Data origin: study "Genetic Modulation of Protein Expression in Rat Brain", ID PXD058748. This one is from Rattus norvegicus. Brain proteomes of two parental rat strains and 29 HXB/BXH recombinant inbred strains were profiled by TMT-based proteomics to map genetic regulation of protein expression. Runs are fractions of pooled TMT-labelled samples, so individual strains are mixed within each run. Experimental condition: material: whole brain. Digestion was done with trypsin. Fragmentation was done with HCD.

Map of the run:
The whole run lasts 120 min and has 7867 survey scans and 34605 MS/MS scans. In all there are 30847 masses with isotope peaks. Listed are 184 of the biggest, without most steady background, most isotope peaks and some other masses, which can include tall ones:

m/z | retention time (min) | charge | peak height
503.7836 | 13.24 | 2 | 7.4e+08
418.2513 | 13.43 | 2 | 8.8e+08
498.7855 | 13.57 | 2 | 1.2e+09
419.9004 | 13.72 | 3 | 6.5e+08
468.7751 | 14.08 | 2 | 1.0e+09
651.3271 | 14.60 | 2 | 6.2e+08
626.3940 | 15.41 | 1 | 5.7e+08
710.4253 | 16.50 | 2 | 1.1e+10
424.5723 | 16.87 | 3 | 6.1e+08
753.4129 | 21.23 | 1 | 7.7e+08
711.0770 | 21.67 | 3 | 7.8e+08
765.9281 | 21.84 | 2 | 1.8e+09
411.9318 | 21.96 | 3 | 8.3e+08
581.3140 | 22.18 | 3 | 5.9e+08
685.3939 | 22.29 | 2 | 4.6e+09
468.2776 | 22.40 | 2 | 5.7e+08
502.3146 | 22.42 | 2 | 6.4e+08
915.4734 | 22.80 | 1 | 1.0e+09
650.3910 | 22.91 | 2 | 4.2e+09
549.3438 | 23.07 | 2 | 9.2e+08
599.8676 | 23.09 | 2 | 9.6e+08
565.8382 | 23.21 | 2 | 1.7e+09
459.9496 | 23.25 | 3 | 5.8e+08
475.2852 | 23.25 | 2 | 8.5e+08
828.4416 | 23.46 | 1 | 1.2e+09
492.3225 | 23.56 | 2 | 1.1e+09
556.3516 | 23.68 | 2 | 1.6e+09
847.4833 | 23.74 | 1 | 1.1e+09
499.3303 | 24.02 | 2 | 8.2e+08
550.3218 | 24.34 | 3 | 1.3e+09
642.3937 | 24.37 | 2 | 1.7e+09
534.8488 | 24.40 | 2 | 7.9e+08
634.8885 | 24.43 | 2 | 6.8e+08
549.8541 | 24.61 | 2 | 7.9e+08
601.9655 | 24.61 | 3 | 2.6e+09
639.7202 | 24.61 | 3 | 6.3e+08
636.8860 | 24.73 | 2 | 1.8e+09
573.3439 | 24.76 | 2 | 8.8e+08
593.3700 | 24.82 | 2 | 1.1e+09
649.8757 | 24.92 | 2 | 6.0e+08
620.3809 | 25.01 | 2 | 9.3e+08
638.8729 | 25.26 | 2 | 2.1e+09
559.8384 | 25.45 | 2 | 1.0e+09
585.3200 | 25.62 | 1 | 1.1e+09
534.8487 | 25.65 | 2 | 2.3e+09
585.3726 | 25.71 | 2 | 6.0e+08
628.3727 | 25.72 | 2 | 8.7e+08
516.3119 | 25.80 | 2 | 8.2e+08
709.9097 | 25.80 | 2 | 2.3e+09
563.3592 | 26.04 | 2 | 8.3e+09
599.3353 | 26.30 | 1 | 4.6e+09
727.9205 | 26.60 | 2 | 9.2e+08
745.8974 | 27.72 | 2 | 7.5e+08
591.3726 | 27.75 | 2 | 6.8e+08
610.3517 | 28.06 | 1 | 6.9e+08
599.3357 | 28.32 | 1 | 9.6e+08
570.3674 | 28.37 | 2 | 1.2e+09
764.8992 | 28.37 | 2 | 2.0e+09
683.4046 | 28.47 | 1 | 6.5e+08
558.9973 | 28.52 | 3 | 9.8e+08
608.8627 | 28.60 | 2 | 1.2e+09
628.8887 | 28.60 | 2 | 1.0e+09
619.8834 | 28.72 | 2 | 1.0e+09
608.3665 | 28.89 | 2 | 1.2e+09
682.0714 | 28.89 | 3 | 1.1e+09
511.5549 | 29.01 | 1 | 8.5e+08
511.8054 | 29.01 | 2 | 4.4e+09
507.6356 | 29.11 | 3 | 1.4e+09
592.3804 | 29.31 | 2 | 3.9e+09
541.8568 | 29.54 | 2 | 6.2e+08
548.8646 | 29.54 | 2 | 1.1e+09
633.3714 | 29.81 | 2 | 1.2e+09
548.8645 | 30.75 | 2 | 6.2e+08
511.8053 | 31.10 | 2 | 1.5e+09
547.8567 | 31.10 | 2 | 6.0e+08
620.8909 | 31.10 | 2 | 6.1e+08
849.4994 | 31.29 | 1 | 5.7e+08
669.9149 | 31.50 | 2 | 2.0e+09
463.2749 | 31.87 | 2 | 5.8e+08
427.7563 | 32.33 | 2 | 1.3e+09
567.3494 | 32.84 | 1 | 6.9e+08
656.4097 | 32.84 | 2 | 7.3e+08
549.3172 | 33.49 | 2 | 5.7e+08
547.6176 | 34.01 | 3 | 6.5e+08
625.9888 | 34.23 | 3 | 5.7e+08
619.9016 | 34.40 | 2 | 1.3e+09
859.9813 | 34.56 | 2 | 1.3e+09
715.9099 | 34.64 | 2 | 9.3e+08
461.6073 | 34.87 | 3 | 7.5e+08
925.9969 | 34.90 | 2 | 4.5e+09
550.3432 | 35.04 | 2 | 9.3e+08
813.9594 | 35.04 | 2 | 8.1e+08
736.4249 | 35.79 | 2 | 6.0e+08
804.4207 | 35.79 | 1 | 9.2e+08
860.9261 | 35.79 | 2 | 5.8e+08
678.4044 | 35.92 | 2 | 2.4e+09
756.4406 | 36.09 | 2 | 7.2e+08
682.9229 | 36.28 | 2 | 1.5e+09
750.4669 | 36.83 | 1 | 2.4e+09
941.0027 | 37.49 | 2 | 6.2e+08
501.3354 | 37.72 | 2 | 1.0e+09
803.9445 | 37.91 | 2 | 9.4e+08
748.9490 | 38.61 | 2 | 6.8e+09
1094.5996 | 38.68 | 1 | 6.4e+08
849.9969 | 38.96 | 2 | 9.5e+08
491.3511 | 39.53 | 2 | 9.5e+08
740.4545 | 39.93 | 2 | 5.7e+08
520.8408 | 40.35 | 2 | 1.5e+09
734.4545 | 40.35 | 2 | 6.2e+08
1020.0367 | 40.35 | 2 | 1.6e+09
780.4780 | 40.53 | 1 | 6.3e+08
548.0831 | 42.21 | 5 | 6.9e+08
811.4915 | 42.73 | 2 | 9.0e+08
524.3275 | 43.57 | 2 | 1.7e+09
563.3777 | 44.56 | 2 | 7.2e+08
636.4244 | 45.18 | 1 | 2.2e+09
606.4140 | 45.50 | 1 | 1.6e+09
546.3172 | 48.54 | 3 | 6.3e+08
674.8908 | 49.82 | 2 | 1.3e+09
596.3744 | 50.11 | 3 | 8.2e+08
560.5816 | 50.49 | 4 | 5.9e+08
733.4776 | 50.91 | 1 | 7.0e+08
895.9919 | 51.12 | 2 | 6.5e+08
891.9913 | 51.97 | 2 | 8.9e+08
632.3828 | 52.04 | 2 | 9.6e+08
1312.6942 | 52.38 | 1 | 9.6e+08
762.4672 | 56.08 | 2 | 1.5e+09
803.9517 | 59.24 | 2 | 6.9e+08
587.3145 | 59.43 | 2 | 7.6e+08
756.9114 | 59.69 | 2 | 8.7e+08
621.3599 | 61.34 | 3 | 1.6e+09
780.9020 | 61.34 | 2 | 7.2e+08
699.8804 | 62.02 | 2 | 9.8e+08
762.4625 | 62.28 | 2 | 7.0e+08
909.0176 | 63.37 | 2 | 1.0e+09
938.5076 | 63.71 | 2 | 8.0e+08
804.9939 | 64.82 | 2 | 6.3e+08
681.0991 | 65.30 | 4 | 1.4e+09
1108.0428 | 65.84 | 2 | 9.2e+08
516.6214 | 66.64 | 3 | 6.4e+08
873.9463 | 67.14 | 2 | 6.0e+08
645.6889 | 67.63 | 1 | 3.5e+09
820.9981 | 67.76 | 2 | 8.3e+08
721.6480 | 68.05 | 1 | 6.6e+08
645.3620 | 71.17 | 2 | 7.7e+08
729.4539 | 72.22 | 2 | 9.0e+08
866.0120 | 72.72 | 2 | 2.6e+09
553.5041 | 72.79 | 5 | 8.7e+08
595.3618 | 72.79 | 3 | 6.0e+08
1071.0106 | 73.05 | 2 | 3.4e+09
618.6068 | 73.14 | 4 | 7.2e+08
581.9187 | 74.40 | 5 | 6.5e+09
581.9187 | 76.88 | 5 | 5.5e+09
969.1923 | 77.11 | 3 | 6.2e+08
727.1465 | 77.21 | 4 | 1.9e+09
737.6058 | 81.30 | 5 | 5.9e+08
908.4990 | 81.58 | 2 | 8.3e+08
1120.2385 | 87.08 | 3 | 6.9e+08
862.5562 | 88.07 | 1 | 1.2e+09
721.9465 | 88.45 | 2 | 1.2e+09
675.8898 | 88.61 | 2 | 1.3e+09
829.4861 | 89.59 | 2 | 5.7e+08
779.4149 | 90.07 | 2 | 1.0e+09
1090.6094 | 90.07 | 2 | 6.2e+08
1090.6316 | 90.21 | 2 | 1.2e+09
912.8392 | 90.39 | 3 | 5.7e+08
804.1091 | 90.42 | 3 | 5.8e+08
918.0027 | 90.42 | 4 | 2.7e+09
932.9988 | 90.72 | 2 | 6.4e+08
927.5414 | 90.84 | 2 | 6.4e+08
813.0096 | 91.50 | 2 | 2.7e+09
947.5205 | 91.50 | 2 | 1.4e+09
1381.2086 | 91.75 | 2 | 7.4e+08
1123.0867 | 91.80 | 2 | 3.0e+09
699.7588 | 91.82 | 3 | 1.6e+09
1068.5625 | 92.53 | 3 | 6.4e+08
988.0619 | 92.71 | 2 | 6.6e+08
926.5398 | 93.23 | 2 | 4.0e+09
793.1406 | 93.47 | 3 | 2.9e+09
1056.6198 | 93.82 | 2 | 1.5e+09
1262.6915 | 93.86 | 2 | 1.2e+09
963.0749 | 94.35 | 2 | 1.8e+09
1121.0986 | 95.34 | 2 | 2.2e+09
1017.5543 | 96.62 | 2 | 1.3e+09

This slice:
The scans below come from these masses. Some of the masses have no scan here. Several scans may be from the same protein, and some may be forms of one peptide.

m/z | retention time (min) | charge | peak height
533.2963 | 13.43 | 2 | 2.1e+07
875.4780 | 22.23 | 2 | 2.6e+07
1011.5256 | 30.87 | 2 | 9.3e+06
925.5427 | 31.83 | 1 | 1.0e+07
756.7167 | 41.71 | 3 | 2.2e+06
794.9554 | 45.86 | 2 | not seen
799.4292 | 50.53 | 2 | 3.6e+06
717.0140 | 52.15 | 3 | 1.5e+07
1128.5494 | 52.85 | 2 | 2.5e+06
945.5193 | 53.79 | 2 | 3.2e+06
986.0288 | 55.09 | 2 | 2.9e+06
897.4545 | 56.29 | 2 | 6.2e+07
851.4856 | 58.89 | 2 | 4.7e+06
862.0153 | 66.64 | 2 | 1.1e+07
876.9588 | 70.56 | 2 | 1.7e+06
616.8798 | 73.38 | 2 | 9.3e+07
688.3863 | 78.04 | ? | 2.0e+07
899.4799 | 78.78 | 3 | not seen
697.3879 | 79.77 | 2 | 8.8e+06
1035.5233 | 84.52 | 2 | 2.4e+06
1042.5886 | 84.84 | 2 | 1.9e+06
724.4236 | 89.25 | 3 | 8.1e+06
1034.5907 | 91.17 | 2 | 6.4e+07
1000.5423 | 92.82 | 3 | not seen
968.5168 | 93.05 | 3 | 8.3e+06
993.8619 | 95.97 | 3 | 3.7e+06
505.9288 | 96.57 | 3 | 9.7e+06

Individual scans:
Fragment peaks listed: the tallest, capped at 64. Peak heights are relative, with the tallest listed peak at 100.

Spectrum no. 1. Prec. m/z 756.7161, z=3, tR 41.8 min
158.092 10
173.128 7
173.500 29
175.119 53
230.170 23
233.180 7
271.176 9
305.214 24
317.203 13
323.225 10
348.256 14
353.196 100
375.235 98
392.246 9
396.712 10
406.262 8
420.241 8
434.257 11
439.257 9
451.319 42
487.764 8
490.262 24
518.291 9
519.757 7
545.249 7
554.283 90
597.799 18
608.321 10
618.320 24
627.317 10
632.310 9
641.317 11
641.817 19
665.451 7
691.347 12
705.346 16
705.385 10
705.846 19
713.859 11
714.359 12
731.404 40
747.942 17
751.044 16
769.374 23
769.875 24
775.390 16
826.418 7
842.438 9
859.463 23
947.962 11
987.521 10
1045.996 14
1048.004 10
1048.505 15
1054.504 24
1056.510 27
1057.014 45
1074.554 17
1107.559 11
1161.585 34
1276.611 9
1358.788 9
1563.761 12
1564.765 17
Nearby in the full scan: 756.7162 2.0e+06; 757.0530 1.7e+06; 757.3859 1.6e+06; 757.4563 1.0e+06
Rank 1: (+304.21)-REDSLSDSSQQLQDSLR
Posterior probability: 99%
Marked peaks: 158.09 y1-NH3; 175.12 y1; 271.18 y2-NH3; 305.21 cleaved tag; 353.20 b3++; 375.24 y3; 396.71 b4++; 487.76 b6-H2O++; 490.26 y4; 554.28 b7++; 597.80 b8++; 618.32 y5; 632.31 b9-H2O++; 641.32 b9++; 705.35 b10++; 705.39 b3; 705.85 b10++ isotope; 731.40 y6; 751.04 p-NH3+++; 769.37 b11++; 769.88 b11++ isotope; 775.39 b4-NH3; 842.44 y7-NH3; 859.46 y7; 987.52 y8; 1074.55 y9; 1107.56 b7; 1161.59 y10; 1276.61 y11; 1563.76 y14; 1564.77 y14 isotope

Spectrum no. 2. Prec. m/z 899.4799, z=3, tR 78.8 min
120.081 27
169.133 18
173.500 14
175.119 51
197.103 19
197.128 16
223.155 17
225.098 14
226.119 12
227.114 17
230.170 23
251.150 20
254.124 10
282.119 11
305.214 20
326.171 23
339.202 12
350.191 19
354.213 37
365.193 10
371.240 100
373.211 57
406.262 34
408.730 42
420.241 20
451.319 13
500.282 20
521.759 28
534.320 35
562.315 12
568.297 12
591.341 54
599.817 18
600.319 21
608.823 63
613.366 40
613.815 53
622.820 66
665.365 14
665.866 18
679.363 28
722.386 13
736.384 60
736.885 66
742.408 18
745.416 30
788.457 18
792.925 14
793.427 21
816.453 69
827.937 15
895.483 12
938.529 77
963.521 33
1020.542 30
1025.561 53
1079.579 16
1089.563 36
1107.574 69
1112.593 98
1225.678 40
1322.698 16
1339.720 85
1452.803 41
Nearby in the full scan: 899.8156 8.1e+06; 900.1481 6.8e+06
Rank 1: (+304.21)-TQGPGAFGSHLNLSSPVEIEPVR
Posterior probability: 99%
Marked peaks: 120.08 immonium F; 169.13 int PV-CO; 175.12 y1; 197.10 int SH-CO; 197.13 int PV; 223.16 int HL-CO; 225.10 int SH; 226.12 int PGA; 251.15 int HL; 282.12 int GSH; 305.21 cleaved tag; 326.17 int PVE; 354.21 y3-NH3; 365.19 int HLN; 371.24 y3; 406.26 b1; 500.28 y4; 534.32 b2; 568.30 int PVEIE; 591.34 b3; 613.37 y5; 613.82 b10-H2O++; 622.82 b10++; 679.36 b11++; 736.38 b12++; 736.89 b12++ isotope; 742.41 y6; 745.42 b5; 788.46 a6; 792.93 b13++; 793.43 b13++ isotope; 816.45 b6; 938.53 y8; 963.52 b7; 1020.54 b8; 1025.56 y9; 1079.58 a9; 1089.56 b9-H2O; 1107.57 b9; 1112.59 y10; 1225.68 y11; 1322.70 y12-NH3; 1339.72 y12; 1452.80 y13

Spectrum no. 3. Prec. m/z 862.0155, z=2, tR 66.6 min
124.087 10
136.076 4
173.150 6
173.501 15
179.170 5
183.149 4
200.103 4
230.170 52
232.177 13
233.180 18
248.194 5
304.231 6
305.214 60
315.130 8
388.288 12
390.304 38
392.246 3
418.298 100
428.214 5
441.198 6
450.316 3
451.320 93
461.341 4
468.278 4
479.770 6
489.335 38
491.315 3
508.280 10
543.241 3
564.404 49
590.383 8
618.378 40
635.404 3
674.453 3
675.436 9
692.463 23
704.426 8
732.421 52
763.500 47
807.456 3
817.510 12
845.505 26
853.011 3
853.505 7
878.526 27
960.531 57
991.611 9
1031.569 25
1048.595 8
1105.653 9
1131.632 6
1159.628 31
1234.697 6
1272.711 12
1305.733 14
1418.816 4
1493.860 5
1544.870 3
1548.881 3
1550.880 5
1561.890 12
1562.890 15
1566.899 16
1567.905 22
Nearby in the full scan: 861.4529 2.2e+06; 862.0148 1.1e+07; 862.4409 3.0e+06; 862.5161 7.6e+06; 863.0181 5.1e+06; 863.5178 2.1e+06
Rank 1: (+304.21)-LAENIDAQLK(+304.21)
Posterior probability: 99%
Marked peaks: 200.10 int AQ; 305.21 cleaved tag; 315.13 int AEN; 390.30 a1; 418.30 b1; 428.21 int AENI; 451.32 y1; 461.34 a2; 489.34 b2; 564.40 y2; 590.38 a3; 618.38 b3; 674.45 y3-H2O; 675.44 y3-NH3; 692.46 y3; 704.43 a4; 732.42 b4; 763.50 y4; 817.51 a5; 845.51 b5; 853.01 p-H2O++; 853.51 p-NH3++; 878.53 y5; 960.53 b6; 991.61 y6; 1031.57 b7; 1105.65 y7; 1131.63 a8; 1159.63 b8; 1234.70 y8; 1272.71 b9; 1305.73 y9

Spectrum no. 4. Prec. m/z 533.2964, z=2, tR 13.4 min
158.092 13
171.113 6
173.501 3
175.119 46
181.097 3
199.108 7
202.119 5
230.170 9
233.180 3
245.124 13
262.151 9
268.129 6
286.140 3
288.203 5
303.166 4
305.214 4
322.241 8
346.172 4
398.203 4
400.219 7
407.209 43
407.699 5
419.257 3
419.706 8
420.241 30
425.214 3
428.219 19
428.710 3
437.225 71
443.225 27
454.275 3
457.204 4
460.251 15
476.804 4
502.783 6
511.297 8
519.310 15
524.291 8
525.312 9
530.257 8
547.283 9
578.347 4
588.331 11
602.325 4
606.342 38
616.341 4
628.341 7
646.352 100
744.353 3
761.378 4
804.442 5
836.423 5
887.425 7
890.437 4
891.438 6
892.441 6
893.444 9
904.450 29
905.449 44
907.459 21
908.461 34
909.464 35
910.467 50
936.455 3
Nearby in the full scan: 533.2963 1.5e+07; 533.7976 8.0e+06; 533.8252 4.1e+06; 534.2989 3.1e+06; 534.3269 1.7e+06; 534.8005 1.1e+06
Rank 1: (+304.21)-DVSPTSR
Posterior probability: 90%
Marked peaks: 158.09 y1-NH3; 171.11 int PT-CO; 175.12 y1; 181.10 int PT-H2O; 199.11 int PT; 245.12 y2-NH3; 262.15 y2; 268.13 int SPT-H2O; 286.14 int SPT; 305.21 cleaved tag; 346.17 y3-NH3; 420.24 b1; 443.23 y4-NH3; 460.25 y4; 519.31 b2; 524.29 p-H2O++; 530.26 y5-NH3; 547.28 y5; 578.35 a3; 588.33 b3-H2O; 606.34 b3; 628.34 y6-H2O; 646.35 y6; 804.44 b5

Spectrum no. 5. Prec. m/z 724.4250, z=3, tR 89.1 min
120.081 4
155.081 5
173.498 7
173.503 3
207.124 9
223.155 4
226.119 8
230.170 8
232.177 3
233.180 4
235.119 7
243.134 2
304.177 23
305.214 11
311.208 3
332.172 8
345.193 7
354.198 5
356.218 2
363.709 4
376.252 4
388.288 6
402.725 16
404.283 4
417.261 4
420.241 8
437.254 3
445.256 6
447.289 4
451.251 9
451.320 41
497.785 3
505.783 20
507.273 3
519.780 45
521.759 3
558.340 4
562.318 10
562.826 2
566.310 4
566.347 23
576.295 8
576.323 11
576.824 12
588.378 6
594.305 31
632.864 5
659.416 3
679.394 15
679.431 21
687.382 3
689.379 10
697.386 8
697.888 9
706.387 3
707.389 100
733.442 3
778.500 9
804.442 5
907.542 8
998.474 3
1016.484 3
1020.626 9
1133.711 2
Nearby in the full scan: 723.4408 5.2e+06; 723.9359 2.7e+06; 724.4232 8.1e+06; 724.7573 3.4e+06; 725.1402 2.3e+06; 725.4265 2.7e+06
Rank 1: (+304.21)-DSSLPPHILEVIDK(+304.21)
Posterior probability: 99%
Marked peaks: 207.12 int PH-CO; 235.12 int PH; 243.13 int LE; 305.21 cleaved tag; 332.17 int PPH; 356.22 int ILE; 420.24 b1; 445.26 int LPPH; 451.32 y1; 507.27 b2; 519.78 b7++; 558.34 int PPHIL; 566.31 a3; 566.35 y2; 576.30 b3-H2O; 576.32 b8++; 576.82 b8++ isotope; 594.31 b3; 632.86 b9++; 679.39 a4; 679.43 y3; 687.38 int PPHILE; 689.38 b4-H2O; 697.39 b10++; 697.89 b10++ isotope; 707.39 b4; 778.50 y4; 804.44 b5; 907.54 y5; 1020.63 y6; 1133.71 y7

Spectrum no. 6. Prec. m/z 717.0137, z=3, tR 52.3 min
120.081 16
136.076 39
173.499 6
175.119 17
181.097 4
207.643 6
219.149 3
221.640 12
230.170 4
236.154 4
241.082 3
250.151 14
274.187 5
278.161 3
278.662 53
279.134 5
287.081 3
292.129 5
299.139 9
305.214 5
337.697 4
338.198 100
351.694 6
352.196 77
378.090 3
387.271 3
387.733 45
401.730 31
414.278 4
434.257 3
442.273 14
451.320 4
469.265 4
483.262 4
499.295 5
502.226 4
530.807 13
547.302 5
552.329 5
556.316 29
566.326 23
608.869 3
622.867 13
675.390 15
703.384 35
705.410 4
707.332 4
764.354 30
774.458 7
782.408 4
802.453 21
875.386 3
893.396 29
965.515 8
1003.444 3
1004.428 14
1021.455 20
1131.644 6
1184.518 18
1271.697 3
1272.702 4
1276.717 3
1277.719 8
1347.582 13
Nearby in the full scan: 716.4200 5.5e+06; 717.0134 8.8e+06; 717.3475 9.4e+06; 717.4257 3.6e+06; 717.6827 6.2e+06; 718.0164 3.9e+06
Rank 1: (+304.21)-HGGFVYYQEGC(+57.02)C(+57.02)LVR
Posterior probability: 99%
Marked peaks: 120.08 immonium F; 136.08 immonium Y; 175.12 y1; 221.64 b1++; 250.15 b2++; 274.19 y2; 278.66 b3++; 292.13 int YQ; 305.21 cleaved tag; 352.20 b4++; 378.09 int GC(+57.02)C(+57.02); 387.27 y3; 401.73 b5++; 414.28 a1; 442.27 b1; 483.26 b6++; 499.30 b2; 502.23 y8-H2O++; 547.30 y4; 556.32 b3; 675.39 a4; 703.38 b4; 707.33 y5; 764.35 y6; 774.46 a5; 802.45 b5; 875.39 y7-H2O; 893.40 y7; 965.52 b6; 1003.44 y8-H2O; 1004.43 y8-NH3; 1021.46 y8; 1184.52 y9; 1347.58 y10

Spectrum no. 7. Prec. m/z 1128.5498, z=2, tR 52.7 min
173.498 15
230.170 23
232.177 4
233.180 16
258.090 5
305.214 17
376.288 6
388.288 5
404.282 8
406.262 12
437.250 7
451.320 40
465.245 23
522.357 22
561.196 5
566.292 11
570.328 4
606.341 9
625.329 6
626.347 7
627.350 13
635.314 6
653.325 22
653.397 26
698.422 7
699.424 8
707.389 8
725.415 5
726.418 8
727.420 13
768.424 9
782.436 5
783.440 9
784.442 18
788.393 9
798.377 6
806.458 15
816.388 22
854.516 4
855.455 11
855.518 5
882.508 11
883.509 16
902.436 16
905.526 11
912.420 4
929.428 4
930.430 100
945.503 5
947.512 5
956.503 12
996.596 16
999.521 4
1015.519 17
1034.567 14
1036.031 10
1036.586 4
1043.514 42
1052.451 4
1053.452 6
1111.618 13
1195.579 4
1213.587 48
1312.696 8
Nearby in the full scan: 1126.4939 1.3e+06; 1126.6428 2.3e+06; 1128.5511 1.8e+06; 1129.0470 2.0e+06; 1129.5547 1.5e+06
Rank 1: (+304.21)-C(+57.02)TSYNIPC(+57.02)TSDMAK(+304.21)
Posterior probability: 99%
Marked peaks: 258.09 int PC(+57.02); 305.21 cleaved tag; 437.25 a1; 451.32 y1; 465.25 b1; 522.36 y2; 561.20 int PC(+57.02)TSD; 566.29 b2; 625.33 a3; 635.31 b3-H2O; 653.33 b3; 653.40 y3; 768.42 y4; 788.39 a4; 798.38 b4-H2O; 816.39 b4; 855.46 y5; 902.44 a5; 912.42 b5-H2O; 930.43 b5; 956.50 y6; 1015.52 a6; 1043.51 b6; 1195.58 y8-H2O; 1213.59 y8

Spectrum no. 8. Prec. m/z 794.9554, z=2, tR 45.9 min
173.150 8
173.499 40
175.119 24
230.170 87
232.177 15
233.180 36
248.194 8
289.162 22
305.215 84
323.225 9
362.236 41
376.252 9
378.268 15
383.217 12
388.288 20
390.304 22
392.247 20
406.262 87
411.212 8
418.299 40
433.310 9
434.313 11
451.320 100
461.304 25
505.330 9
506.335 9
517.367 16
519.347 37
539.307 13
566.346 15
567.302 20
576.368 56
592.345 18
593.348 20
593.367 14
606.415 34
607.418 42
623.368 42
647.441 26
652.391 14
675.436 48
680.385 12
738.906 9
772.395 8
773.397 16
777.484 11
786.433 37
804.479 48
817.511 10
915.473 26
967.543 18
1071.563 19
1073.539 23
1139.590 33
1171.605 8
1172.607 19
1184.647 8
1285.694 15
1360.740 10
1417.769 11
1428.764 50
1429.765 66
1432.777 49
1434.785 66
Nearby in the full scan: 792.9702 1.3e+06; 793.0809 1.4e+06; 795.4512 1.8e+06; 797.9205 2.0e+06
Rank 1: (+304.21)-LVASAAPGSLEGGR
Posterior probability: 90%
Marked peaks: 175.12 y1; 289.16 y3; 305.22 cleaved tag; 390.30 a1; 418.30 b1; 517.37 b2; 647.44 a4; 675.44 b4; 772.40 y8; 786.43 p-NH3++; 817.51 b6; 1171.61 y13

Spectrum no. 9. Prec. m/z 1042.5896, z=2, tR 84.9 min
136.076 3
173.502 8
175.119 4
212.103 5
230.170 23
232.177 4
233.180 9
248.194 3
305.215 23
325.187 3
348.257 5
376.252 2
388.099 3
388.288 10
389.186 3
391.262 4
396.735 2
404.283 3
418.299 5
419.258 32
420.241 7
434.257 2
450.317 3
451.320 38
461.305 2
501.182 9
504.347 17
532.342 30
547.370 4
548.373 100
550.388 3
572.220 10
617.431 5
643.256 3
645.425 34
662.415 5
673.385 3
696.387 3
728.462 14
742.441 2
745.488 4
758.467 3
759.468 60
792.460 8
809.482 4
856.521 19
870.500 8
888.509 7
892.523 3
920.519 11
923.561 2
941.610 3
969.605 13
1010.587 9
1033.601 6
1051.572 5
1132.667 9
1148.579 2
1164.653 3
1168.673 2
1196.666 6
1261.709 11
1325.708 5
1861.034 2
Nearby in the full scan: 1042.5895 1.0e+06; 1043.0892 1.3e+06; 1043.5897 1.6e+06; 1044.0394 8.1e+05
Rank 1: (+304.21)-NILM(+15.99)QLYEPNPK(+304.21)
Posterior probability: 99%
Marked peaks: 136.08 immonium Y; 212.10 int PN; 305.22 cleaved tag; 389.19 int LM(+15.99)Q; 391.26 a1; 419.26 b1; 451.32 y1; 504.35 a2; 532.34 b2; 548.37 y2; 617.43 a3; 645.43 b3; 662.42 y3; 728.46 b4-CH4SO; 742.44 y4-NH3; 759.47 y4; 792.46 b4; 856.52 b5-CH4SO; 870.50 y5-H2O; 888.51 y5; 892.52 a5; 920.52 b5; 969.61 b6-CH4SO; 1010.59 p-CH4SO++; 1033.60 b6; 1051.57 y6; 1132.67 b7-CH4SO; 1164.65 y7; 1168.67 a7; 1196.67 b7; 1261.71 b8-CH4SO; 1325.71 b8

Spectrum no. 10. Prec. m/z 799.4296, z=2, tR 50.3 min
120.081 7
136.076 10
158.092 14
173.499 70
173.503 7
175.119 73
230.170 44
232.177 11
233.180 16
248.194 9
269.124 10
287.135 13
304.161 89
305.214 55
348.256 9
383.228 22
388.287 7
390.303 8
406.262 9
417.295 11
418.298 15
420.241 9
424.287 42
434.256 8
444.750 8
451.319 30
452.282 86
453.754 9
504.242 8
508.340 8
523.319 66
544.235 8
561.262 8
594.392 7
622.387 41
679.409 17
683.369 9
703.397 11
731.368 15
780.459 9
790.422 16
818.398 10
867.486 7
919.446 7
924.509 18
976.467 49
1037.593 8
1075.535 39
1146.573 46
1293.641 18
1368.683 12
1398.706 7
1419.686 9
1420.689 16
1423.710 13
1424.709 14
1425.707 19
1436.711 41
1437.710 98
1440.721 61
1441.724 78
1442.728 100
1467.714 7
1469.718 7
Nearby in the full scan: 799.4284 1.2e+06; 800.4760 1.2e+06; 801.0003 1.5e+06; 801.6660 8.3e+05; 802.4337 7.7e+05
Rank 1: (+304.21)-FAVGTSGLGAEER
Posterior probability: 99%
Marked peaks: 120.08 immonium F; 158.09 y1-NH3; 175.12 y1; 287.14 y2-NH3; 304.16 y2; 305.21 cleaved tag; 424.29 a1; 452.28 b1; 504.24 y4; 523.32 b2; 544.24 y5-NH3; 561.26 y5; 594.39 a3; 622.39 b3; 679.41 b4; 731.37 y7; 780.46 b5; 790.42 p-H2O++; 818.40 y8; 867.49 b6; 919.45 y9; 924.51 b7; 976.47 y10; 1037.59 b8; 1075.54 y11; 1146.57 y12

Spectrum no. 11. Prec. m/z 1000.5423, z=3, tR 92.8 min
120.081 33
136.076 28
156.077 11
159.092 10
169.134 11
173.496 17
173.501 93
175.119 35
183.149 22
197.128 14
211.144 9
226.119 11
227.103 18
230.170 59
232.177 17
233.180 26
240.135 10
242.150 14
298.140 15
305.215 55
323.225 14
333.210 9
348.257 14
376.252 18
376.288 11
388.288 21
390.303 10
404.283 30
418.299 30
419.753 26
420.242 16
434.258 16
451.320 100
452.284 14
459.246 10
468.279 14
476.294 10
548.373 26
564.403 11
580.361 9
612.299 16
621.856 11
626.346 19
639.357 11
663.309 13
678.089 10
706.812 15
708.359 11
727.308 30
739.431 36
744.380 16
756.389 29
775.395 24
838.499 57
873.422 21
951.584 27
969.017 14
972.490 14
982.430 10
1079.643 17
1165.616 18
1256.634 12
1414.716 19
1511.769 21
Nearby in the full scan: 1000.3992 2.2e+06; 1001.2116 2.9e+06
Rank 1: (+304.21)-YGTIVIQYVFPPGVQGAEHPNPGVR
Posterior probability: 90%
Marked peaks: 120.08 immonium F; 136.08 immonium Y; 175.12 y1; 305.22 cleaved tag; 468.28 b1; 626.35 b3; 639.36 y6; 739.43 b4; 756.39 y15++; 838.50 b5; 951.58 b6; 1079.64 b7; 1414.72 y14; 1511.77 y15

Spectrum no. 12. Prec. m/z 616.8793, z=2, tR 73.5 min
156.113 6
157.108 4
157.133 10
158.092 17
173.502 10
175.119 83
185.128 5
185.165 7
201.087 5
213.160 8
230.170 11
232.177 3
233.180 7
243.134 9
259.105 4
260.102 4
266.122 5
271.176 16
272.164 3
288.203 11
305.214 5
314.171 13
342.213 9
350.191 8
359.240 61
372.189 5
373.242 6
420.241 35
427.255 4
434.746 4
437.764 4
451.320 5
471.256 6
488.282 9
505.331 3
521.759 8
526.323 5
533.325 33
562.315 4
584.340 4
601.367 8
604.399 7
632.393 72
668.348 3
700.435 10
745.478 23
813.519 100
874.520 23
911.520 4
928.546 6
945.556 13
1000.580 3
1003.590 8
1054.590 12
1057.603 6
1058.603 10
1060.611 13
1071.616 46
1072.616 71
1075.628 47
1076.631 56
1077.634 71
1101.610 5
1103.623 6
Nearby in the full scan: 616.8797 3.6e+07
Rank 1: (+304.21)-DLVIEALR
Posterior probability: 99%
Marked peaks: 157.11 y1-H2O; 157.13 int AL-CO; 158.09 y1-NH3; 175.12 y1; 185.13 int AL; 185.17 int LV-CO; 201.09 int EA; 213.16 int LV; 243.13 int IE; 271.18 y2-NH3; 288.20 y2; 305.21 cleaved tag; 314.17 int IEA; 342.21 y3-NH3; 359.24 y3; 420.24 b1; 427.26 int IEAL; 471.26 y4-NH3; 488.28 y4; 505.33 a2; 533.33 b2; 584.34 y5-NH3; 601.37 y5; 604.40 a3; 632.39 b3; 700.44 y6; 745.48 b4; 813.52 y7; 874.52 b5; 945.56 b6

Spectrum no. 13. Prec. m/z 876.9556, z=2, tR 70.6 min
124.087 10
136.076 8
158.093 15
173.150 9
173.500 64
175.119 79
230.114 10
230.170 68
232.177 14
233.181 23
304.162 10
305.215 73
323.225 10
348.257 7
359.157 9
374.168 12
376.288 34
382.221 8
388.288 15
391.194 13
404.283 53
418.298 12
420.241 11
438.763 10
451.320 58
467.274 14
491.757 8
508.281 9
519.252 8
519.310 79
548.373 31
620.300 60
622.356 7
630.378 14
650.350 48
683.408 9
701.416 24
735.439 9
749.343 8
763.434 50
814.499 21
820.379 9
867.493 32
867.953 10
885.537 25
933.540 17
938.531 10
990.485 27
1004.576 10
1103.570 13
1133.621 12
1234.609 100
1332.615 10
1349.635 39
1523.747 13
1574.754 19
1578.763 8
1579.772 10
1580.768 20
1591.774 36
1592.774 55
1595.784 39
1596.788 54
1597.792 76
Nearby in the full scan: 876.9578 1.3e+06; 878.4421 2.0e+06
Rank 1: (+304.21)-VDMLLGAETQSER
Posterior probability: 99%
Marked peaks: 158.09 y1-NH3; 175.12 y1; 230.11 int TQ; 304.16 y2; 305.22 cleaved tag; 359.16 int ETQ; 374.17 y3-NH3; 376.29 a1; 391.19 y3; 404.28 b1; 519.25 y4; 519.31 b2; 620.30 y5; 622.36 a3; 650.35 b3; 735.44 a4; 749.34 y6; 763.43 b4; 820.38 y7; 867.95 p-H2O++; 933.54 b6; 990.49 y9; 1004.58 b7; 1103.57 y10; 1133.62 b8; 1234.61 y11; 1332.62 y12-NH3; 1349.64 y12

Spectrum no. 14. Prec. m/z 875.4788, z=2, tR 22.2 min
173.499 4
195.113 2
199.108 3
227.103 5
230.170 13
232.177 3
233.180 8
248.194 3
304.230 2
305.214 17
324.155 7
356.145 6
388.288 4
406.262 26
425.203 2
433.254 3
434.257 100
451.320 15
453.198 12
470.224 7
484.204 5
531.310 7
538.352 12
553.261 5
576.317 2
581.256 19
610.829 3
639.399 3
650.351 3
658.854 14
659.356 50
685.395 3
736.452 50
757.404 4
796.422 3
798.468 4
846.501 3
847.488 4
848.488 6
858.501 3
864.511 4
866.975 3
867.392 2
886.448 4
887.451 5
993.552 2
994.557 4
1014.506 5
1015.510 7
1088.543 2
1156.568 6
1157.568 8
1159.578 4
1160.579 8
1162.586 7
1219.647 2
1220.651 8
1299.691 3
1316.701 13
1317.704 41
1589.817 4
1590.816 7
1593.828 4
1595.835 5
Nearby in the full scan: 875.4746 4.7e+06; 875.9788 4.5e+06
Rank 1: (+304.21)-EPPEEQPTSK(+304.21)
Posterior probability: 99%
Marked peaks: 195.11 int PP; 199.11 int PT; 227.10 int PE; 305.21 cleaved tag; 324.16 int PPE; 356.15 int PEE; 406.26 a1; 434.26 b1; 451.32 y1; 453.20 int PPEE; 484.20 int PEEQ; 531.31 b2; 538.35 y2; 581.26 int PPEEQ; 639.40 y3; 658.85 y9++; 736.45 y4; 757.40 b4; 846.50 y5-H2O; 847.49 y5-NH3; 864.51 y5; 886.45 b5; 993.55 y6; 1014.51 b6; 1219.65 y8; 1316.70 y9

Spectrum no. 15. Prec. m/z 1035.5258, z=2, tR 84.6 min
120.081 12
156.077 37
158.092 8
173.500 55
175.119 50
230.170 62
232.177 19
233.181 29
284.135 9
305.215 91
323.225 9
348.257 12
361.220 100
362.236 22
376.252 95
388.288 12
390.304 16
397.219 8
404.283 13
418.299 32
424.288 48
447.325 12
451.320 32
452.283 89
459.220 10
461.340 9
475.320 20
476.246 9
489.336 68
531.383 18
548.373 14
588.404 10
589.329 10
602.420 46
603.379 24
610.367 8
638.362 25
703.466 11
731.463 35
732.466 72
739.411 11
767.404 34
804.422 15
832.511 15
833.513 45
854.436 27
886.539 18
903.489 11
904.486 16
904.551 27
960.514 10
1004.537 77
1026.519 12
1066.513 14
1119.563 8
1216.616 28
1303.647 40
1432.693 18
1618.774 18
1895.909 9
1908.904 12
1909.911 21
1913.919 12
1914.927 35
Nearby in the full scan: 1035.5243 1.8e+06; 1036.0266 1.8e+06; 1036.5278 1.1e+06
Rank 1: (+304.21)-FWESPDTVSQLDSVR
Posterior probability: 99%
Marked peaks: 120.08 immonium F; 158.09 y1-NH3; 175.12 y1; 305.22 cleaved tag; 361.22 y3; 424.29 a1; 452.28 b1; 459.22 y4-NH3; 476.25 y4; 589.33 y5; 610.37 a2; 638.36 b2; 739.41 a3; 767.40 b3; 804.42 y7; 854.44 b4; 903.49 y8; 1004.54 y9; 1026.52 p-H2O++; 1066.51 b6; 1119.56 y10; 1216.62 y11; 1303.65 y12; 1432.69 y13; 1618.77 y14

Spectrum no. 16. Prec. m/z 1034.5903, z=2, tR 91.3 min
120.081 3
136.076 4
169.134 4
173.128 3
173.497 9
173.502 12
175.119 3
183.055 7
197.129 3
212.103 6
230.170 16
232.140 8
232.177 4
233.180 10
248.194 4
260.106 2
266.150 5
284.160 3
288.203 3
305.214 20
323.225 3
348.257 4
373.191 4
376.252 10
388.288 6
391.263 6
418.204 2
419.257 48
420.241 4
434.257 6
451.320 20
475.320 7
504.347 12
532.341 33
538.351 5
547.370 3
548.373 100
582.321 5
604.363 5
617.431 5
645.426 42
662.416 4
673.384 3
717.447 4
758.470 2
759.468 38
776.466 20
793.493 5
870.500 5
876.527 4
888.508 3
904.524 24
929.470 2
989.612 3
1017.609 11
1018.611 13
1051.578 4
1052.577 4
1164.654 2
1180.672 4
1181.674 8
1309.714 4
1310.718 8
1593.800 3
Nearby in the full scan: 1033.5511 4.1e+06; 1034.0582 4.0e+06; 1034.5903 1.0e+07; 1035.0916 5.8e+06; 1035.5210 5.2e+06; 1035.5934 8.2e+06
Compared with scan 9, this peptide measures about 16.00 Da lighter. Recurring here: that scan's b3, y1, y2, y3, y4, y5, y6 and y7. Moved by the same mass: that scan's b4 to 776.47, b5 to 904.52, b6 to 1017.61, b7 to 1180.67, b8 to 1309.71.
Rank 1: (+304.21)-NILMQLYEPNPK(+304.21)
Posterior probability: 99%
Marked peaks: 136.08 immonium Y; 212.10 int PN; 260.11 int MQ; 305.21 cleaved tag; 373.19 int LMQ; 391.26 a1; 419.26 b1; 451.32 y1; 504.35 a2; 532.34 b2; 548.37 y2; 617.43 a3; 645.43 b3; 662.42 y3; 759.47 y4; 776.47 b4; 870.50 y5-H2O; 876.53 a5; 888.51 y5; 904.52 b5; 989.61 a6; 1017.61 b6; 1018.61 b6 isotope; 1051.58 y6; 1052.58 y6 isotope; 1164.65 y7; 1180.67 b7; 1309.71 b8

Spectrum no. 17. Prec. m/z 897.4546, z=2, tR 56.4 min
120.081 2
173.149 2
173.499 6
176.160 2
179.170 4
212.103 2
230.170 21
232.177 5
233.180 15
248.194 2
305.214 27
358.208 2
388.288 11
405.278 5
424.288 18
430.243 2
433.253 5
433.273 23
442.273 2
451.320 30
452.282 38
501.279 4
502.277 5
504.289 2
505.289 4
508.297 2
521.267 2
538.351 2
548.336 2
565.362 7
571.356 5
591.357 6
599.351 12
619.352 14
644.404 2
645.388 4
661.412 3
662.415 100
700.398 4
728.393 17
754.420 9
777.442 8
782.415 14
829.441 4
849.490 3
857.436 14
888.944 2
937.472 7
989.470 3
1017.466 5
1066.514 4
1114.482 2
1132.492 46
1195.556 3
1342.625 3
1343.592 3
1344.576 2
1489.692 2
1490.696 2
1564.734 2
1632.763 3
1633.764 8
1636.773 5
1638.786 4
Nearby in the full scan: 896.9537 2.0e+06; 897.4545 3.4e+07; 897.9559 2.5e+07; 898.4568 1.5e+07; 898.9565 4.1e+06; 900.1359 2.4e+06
Rank 1: (+304.21)-FFEEC(+57.02)DPNK(+304.21)
Posterior probability: 99%
Marked peaks: 120.08 immonium F; 212.10 int PN; 305.21 cleaved tag; 424.29 a1; 451.32 y1; 452.28 b1; 548.34 y2-NH3; 565.36 y2; 571.36 a2; 599.35 b2; 644.40 y3-H2O; 645.39 y3-NH3; 662.42 y3; 700.40 a3; 728.39 b3; 777.44 y4; 829.44 a4; 857.44 b4; 888.94 p-NH3++; 937.47 y5; 989.47 a5; 1017.47 b5; 1066.51 y6; 1114.48 b6-H2O; 1132.49 b6; 1195.56 y7; 1342.63 y8; 1343.59 b8

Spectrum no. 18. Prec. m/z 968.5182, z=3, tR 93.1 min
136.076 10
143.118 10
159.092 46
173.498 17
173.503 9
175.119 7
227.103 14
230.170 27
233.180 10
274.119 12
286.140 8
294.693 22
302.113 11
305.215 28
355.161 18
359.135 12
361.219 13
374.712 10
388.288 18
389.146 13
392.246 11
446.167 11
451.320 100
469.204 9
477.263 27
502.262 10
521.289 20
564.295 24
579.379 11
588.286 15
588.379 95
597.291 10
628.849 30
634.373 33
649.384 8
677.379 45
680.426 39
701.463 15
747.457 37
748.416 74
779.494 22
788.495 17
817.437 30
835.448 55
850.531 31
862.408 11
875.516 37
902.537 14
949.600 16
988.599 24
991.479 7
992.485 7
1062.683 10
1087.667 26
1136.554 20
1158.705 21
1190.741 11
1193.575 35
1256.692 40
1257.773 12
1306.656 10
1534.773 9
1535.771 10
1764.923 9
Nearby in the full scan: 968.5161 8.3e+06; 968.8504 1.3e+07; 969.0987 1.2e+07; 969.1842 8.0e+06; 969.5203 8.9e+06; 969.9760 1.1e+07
Rank 1: (+304.21)-GDSLASWDGILDLPEQNSIHK(+304.21)
Posterior probability: 99%
Marked peaks: 159.09 immonium W; 227.10 int PE; 274.12 int SW; 286.14 int DGI; 294.69 y2++; 302.11 int WD; 305.22 cleaved tag; 355.16 int PEQ; 359.14 int WDG; 389.15 int SWD; 446.17 int SWDG; 451.32 y1; 469.20 int PEQN; 477.26 b2; 564.30 b3; 588.38 y2; 628.85 y8++; 649.38 a4; 677.38 b4; 701.46 y3; 748.42 b5; 788.50 y4; 817.44 b6-H2O; 835.45 b6; 902.54 y5; 1136.55 b8; 1193.58 b9; 1256.69 y8; 1306.66 b10; 1534.77 b12; 1535.77 b12 isotope

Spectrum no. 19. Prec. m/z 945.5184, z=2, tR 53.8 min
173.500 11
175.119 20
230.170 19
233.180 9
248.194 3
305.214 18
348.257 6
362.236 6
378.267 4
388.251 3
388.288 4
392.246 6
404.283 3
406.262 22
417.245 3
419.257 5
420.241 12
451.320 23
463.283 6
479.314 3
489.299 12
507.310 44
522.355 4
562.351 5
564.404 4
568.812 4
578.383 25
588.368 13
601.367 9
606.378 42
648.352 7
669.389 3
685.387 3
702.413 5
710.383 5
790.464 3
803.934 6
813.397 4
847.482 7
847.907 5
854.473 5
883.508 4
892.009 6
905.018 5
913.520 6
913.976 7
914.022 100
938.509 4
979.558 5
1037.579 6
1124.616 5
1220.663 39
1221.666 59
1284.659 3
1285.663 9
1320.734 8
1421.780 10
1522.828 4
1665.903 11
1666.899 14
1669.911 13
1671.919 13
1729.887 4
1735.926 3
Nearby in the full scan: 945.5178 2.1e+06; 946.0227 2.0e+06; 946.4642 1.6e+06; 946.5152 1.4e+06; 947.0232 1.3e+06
Rank 1: (+304.21)-TTVPSGPPM(+15.99)TAILER
Posterior probability: 99%
Marked peaks: 175.12 y1; 305.21 cleaved tag; 378.27 a1; 406.26 b1; 417.25 y3; 479.31 a2; 489.30 b2-H2O; 507.31 b2; 578.38 a3; 588.37 b3-H2O; 601.37 y5; 606.38 b3; 685.39 y6-NH3; 702.41 y6; 790.46 b5; 847.48 b6; 913.52 p-CH4SO++; 979.56 y9-CH4SO; 1220.66 y12-CH4SO; 1284.66 y12

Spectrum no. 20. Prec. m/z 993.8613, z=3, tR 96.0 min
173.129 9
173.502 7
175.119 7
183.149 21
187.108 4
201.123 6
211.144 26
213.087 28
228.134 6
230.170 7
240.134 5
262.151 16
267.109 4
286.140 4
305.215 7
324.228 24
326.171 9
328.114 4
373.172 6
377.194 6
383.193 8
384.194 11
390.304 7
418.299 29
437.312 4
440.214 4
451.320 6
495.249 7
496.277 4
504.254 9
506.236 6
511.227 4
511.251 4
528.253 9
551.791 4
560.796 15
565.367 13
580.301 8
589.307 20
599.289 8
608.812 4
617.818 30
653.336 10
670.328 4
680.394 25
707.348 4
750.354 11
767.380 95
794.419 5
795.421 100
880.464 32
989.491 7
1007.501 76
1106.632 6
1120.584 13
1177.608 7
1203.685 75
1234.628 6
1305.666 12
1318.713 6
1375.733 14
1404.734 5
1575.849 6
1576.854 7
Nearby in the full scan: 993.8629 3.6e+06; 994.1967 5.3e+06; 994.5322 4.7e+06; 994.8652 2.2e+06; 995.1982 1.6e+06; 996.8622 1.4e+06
Rank 1: (+304.21)-LFDDPDLGGAVSLGDPLLLPAAHESR
Posterior probability: 99%
Marked peaks: 173.13 int SL-CO; 175.12 y1; 183.15 int PL-CO; 187.11 int VS; 201.12 int SL; 211.14 int PL; 213.09 int DP; 228.13 int LGG; 240.13 int PAA; 262.15 y2; 267.11 int HE; 286.14 int DLG; 305.22 cleaved tag; 324.23 int PLL; 326.17 int PDL; 328.11 int DDP; 373.17 int SLGD; 377.19 int PAAH; 383.19 int PDLG; 384.19 y7++; 390.30 a1; 418.30 b1; 437.31 int PLLL; 440.21 int PDLGG; 506.24 int PAAHE; 511.23 y4-NH3; 511.25 int PDLGGA; 528.25 y4; 565.37 b2; 599.29 y5; 670.33 y6; 680.39 b3; 750.35 y7-NH3; 767.38 y7; 795.42 b4; 880.46 y8; 989.49 b6-H2O; 1007.50 b6; 1106.63 y10; 1120.58 b7; 1177.61 b8; 1203.69 y11; 1234.63 b9; 1305.67 b10; 1318.71 y12; 1375.73 y13; 1404.73 b11; 1575.85 y15; 1576.85 y15 isotope

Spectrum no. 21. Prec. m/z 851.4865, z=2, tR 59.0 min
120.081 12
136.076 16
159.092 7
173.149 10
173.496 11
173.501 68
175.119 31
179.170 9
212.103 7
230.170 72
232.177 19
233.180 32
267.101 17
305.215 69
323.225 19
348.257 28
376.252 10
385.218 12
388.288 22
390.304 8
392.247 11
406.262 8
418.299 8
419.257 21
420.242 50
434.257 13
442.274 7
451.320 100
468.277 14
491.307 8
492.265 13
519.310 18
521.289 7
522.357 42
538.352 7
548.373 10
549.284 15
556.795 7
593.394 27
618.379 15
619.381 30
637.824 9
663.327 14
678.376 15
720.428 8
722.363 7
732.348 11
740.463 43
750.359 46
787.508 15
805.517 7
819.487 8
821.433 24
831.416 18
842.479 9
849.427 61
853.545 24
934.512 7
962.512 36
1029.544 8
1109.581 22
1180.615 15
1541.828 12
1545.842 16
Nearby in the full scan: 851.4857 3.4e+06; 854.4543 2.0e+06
Rank 1: (+304.21)-DENSVIFAAK(+304.21)
Posterior probability: 99%
Marked peaks: 120.08 immonium F; 305.22 cleaved tag; 392.25 a1; 420.24 b1; 451.32 y1; 521.29 a2; 522.36 y2; 549.28 b2; 593.39 y3; 663.33 b3; 722.36 a4; 732.35 b4-H2O; 740.46 y4; 750.36 b4; 821.43 a5; 831.42 b5-H2O; 842.48 p-H2O++; 849.43 b5; 853.55 y5; 934.51 a6; 962.51 b6; 1109.58 b7; 1180.62 b8

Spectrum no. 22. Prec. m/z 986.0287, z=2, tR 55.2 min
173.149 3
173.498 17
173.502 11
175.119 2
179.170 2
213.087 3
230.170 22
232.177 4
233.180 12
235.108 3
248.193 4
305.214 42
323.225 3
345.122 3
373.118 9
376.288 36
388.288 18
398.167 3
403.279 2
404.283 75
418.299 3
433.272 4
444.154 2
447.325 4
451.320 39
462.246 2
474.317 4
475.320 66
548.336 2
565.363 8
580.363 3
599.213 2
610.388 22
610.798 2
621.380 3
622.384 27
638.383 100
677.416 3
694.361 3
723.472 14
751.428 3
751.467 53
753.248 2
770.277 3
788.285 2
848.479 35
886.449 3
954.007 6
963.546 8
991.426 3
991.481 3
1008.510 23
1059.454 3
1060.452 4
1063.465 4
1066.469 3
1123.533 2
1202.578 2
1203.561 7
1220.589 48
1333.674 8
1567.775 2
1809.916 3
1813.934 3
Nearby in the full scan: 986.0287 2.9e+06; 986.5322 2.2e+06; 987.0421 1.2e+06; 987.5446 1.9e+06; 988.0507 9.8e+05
Rank 1: (+304.21)-VAYLPDC(+57.02)PEGNK(+304.21)
Posterior probability: 99%
Marked peaks: 213.09 int PD; 235.11 int AY; 305.21 cleaved tag; 373.12 int PDC(+57.02); 376.29 a1; 398.17 int PEGN; 404.28 b1; 444.15 int C(+57.02)PEG; 447.33 a2; 451.32 y1; 475.32 b2; 548.34 y2-NH3; 565.36 y2; 599.21 int PDC(+57.02)PE; 610.39 a3; 610.80 y8++; 622.38 y3; 638.38 b3; 723.47 a4; 751.43 y4; 751.47 b4; 848.48 y5; 963.55 b6; 991.48 y6-NH3; 1008.51 y6; 1123.53 y7; 1202.58 y8-H2O; 1203.56 y8-NH3; 1220.59 y8; 1333.67 y9; 1567.78 y11

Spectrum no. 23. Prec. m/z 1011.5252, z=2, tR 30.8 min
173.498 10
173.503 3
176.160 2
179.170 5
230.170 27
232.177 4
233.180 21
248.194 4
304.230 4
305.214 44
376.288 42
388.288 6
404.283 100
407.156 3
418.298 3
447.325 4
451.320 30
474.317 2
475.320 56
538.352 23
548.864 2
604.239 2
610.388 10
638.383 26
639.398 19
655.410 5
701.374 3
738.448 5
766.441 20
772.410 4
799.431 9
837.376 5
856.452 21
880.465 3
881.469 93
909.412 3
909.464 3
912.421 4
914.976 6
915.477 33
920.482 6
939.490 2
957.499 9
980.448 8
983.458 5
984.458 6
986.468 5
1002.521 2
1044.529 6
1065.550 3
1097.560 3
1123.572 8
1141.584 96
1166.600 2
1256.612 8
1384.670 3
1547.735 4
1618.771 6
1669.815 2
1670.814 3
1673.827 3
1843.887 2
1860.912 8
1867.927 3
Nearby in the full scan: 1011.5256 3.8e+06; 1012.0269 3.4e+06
Rank 1: (+304.21)-VAYQDPSTGC(+57.02)TSK(+304.21)
Posterior probability: 99%
Marked peaks: 305.21 cleaved tag; 376.29 a1; 404.28 b1; 407.16 int YQD; 447.33 a2; 451.32 y1; 475.32 b2; 538.35 y2; 604.24 int PSTGC(+57.02)T; 610.39 a3; 638.38 b3; 639.40 y3; 738.45 a4; 766.44 b4; 799.43 y4; 856.45 y5; 881.47 b5; 939.49 y6-H2O; 957.50 y6; 1002.52 p-H2O++; 1044.53 y7; 1065.55 b7; 1123.57 y8-H2O; 1141.58 y8; 1166.60 b8; 1256.61 y9; 1384.67 y10; 1547.74 y11; 1618.77 y12

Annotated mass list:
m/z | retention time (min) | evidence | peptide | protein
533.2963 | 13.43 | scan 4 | (+304.21)-DVSPTSR | Cttnbp2
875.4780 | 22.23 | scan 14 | (+304.21)-EPPEEQPTSK(+304.21) | Sparcl1
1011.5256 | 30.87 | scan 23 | (+304.21)-VAYQDPSTGC(+57.02)TSK(+304.21) | Rin1
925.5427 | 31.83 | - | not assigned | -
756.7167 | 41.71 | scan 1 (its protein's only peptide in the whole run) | (+304.21)-REDSLSDSSQQLQDSLR | Erc1 (rests on one peptide)
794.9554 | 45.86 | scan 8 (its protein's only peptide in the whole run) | (+304.21)-LVASAAPGSLEGGR | Syndig1 (rests on one peptide)
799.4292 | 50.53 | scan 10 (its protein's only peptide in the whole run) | (+304.21)-FAVGTSGLGAEER | B3galt6 (rests on one peptide)
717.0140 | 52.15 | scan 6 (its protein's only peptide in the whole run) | (+304.21)-HGGFVYYQEGC(+57.02)C(+57.02)LVR | Prepl (rests on one peptide)
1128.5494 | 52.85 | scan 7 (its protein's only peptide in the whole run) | (+304.21)-C(+57.02)TSYNIPC(+57.02)TSDMAK(+304.21) | Sec24c (rests on one peptide)
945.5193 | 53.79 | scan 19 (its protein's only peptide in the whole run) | (+304.21)-TTVPSGPPM(+15.99)TAILER | Sbf1 (rests on one peptide)
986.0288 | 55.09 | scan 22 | (+304.21)-VAYLPDC(+57.02)PEGNK(+304.21) | Dtx3
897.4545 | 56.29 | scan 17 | (+304.21)-FFEEC(+57.02)DPNK(+304.21) | Sparcl1
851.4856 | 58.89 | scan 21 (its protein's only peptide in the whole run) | (+304.21)-DENSVIFAAK(+304.21) | Sos2 (rests on one peptide)
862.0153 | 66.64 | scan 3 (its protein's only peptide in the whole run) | (+304.21)-LAENIDAQLK(+304.21) | Nup62 (rests on one peptide)
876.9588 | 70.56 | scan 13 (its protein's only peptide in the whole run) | (+304.21)-VDMLLGAETQSER | Arhgef26 (rests on one peptide)
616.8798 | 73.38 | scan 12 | (+304.21)-DLVIEALR | Cttnbp2
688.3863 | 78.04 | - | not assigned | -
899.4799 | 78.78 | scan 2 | (+304.21)-TQGPGAFGSHLNLSSPVEIEPVR | Rin1
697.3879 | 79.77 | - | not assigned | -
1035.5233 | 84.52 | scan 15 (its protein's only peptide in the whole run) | (+304.21)-FWESPDTVSQLDSVR | Smarcc1 (rests on one peptide)
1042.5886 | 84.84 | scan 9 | (+304.21)-NILM(+15.99)QLYEPNPK(+304.21) | Sparcl1
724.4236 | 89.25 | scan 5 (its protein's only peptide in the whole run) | (+304.21)-DSSLPPHILEVIDK(+304.21) | Ddx23 (rests on one peptide)
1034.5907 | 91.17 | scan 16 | (+304.21)-NILMQLYEPNPK(+304.21) | Sparcl1
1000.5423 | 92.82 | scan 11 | (+304.21)-YGTIVIQYVFPPGVQGAEHPNPGVR | Dtx3
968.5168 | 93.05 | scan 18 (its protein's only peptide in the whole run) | (+304.21)-GDSLASWDGILDLPEQNSIHK(+304.21) | Tbc1d23 (rests on one peptide)
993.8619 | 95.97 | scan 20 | (+304.21)-LFDDPDLGGAVSLGDPLLLPAAHESR | HCLS1-binding protein 3 (A6HAL7)
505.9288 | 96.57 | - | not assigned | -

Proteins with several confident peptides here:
- Scans 2 and 23: 2 peptides of Ras and Rab interactor 1 (Rin1, M0R999). These scans cover residues 498-520 and 654-666 of its 798 residues.
- Scans 4 and 12: 2 peptides of Cortactin-binding protein 2 (Cttnbp2, Q2IBD4). These scans cover residues 56-63 and 470-476 of its 1649 residues.
- Scans 9, 14, 16 and 17: 3 peptides of SPARC-like protein 1 (Sparcl1, P24054). These scans cover residues 211-220, 503-514 and 600-608 of its 634 residues.
- Scans 11 and 22: 2 peptides of E3 ubiquitin-protein ligase (Dtx3, A0A0G2JYQ5). These scans cover residues 235-259 and 266-277 of its 393 residues.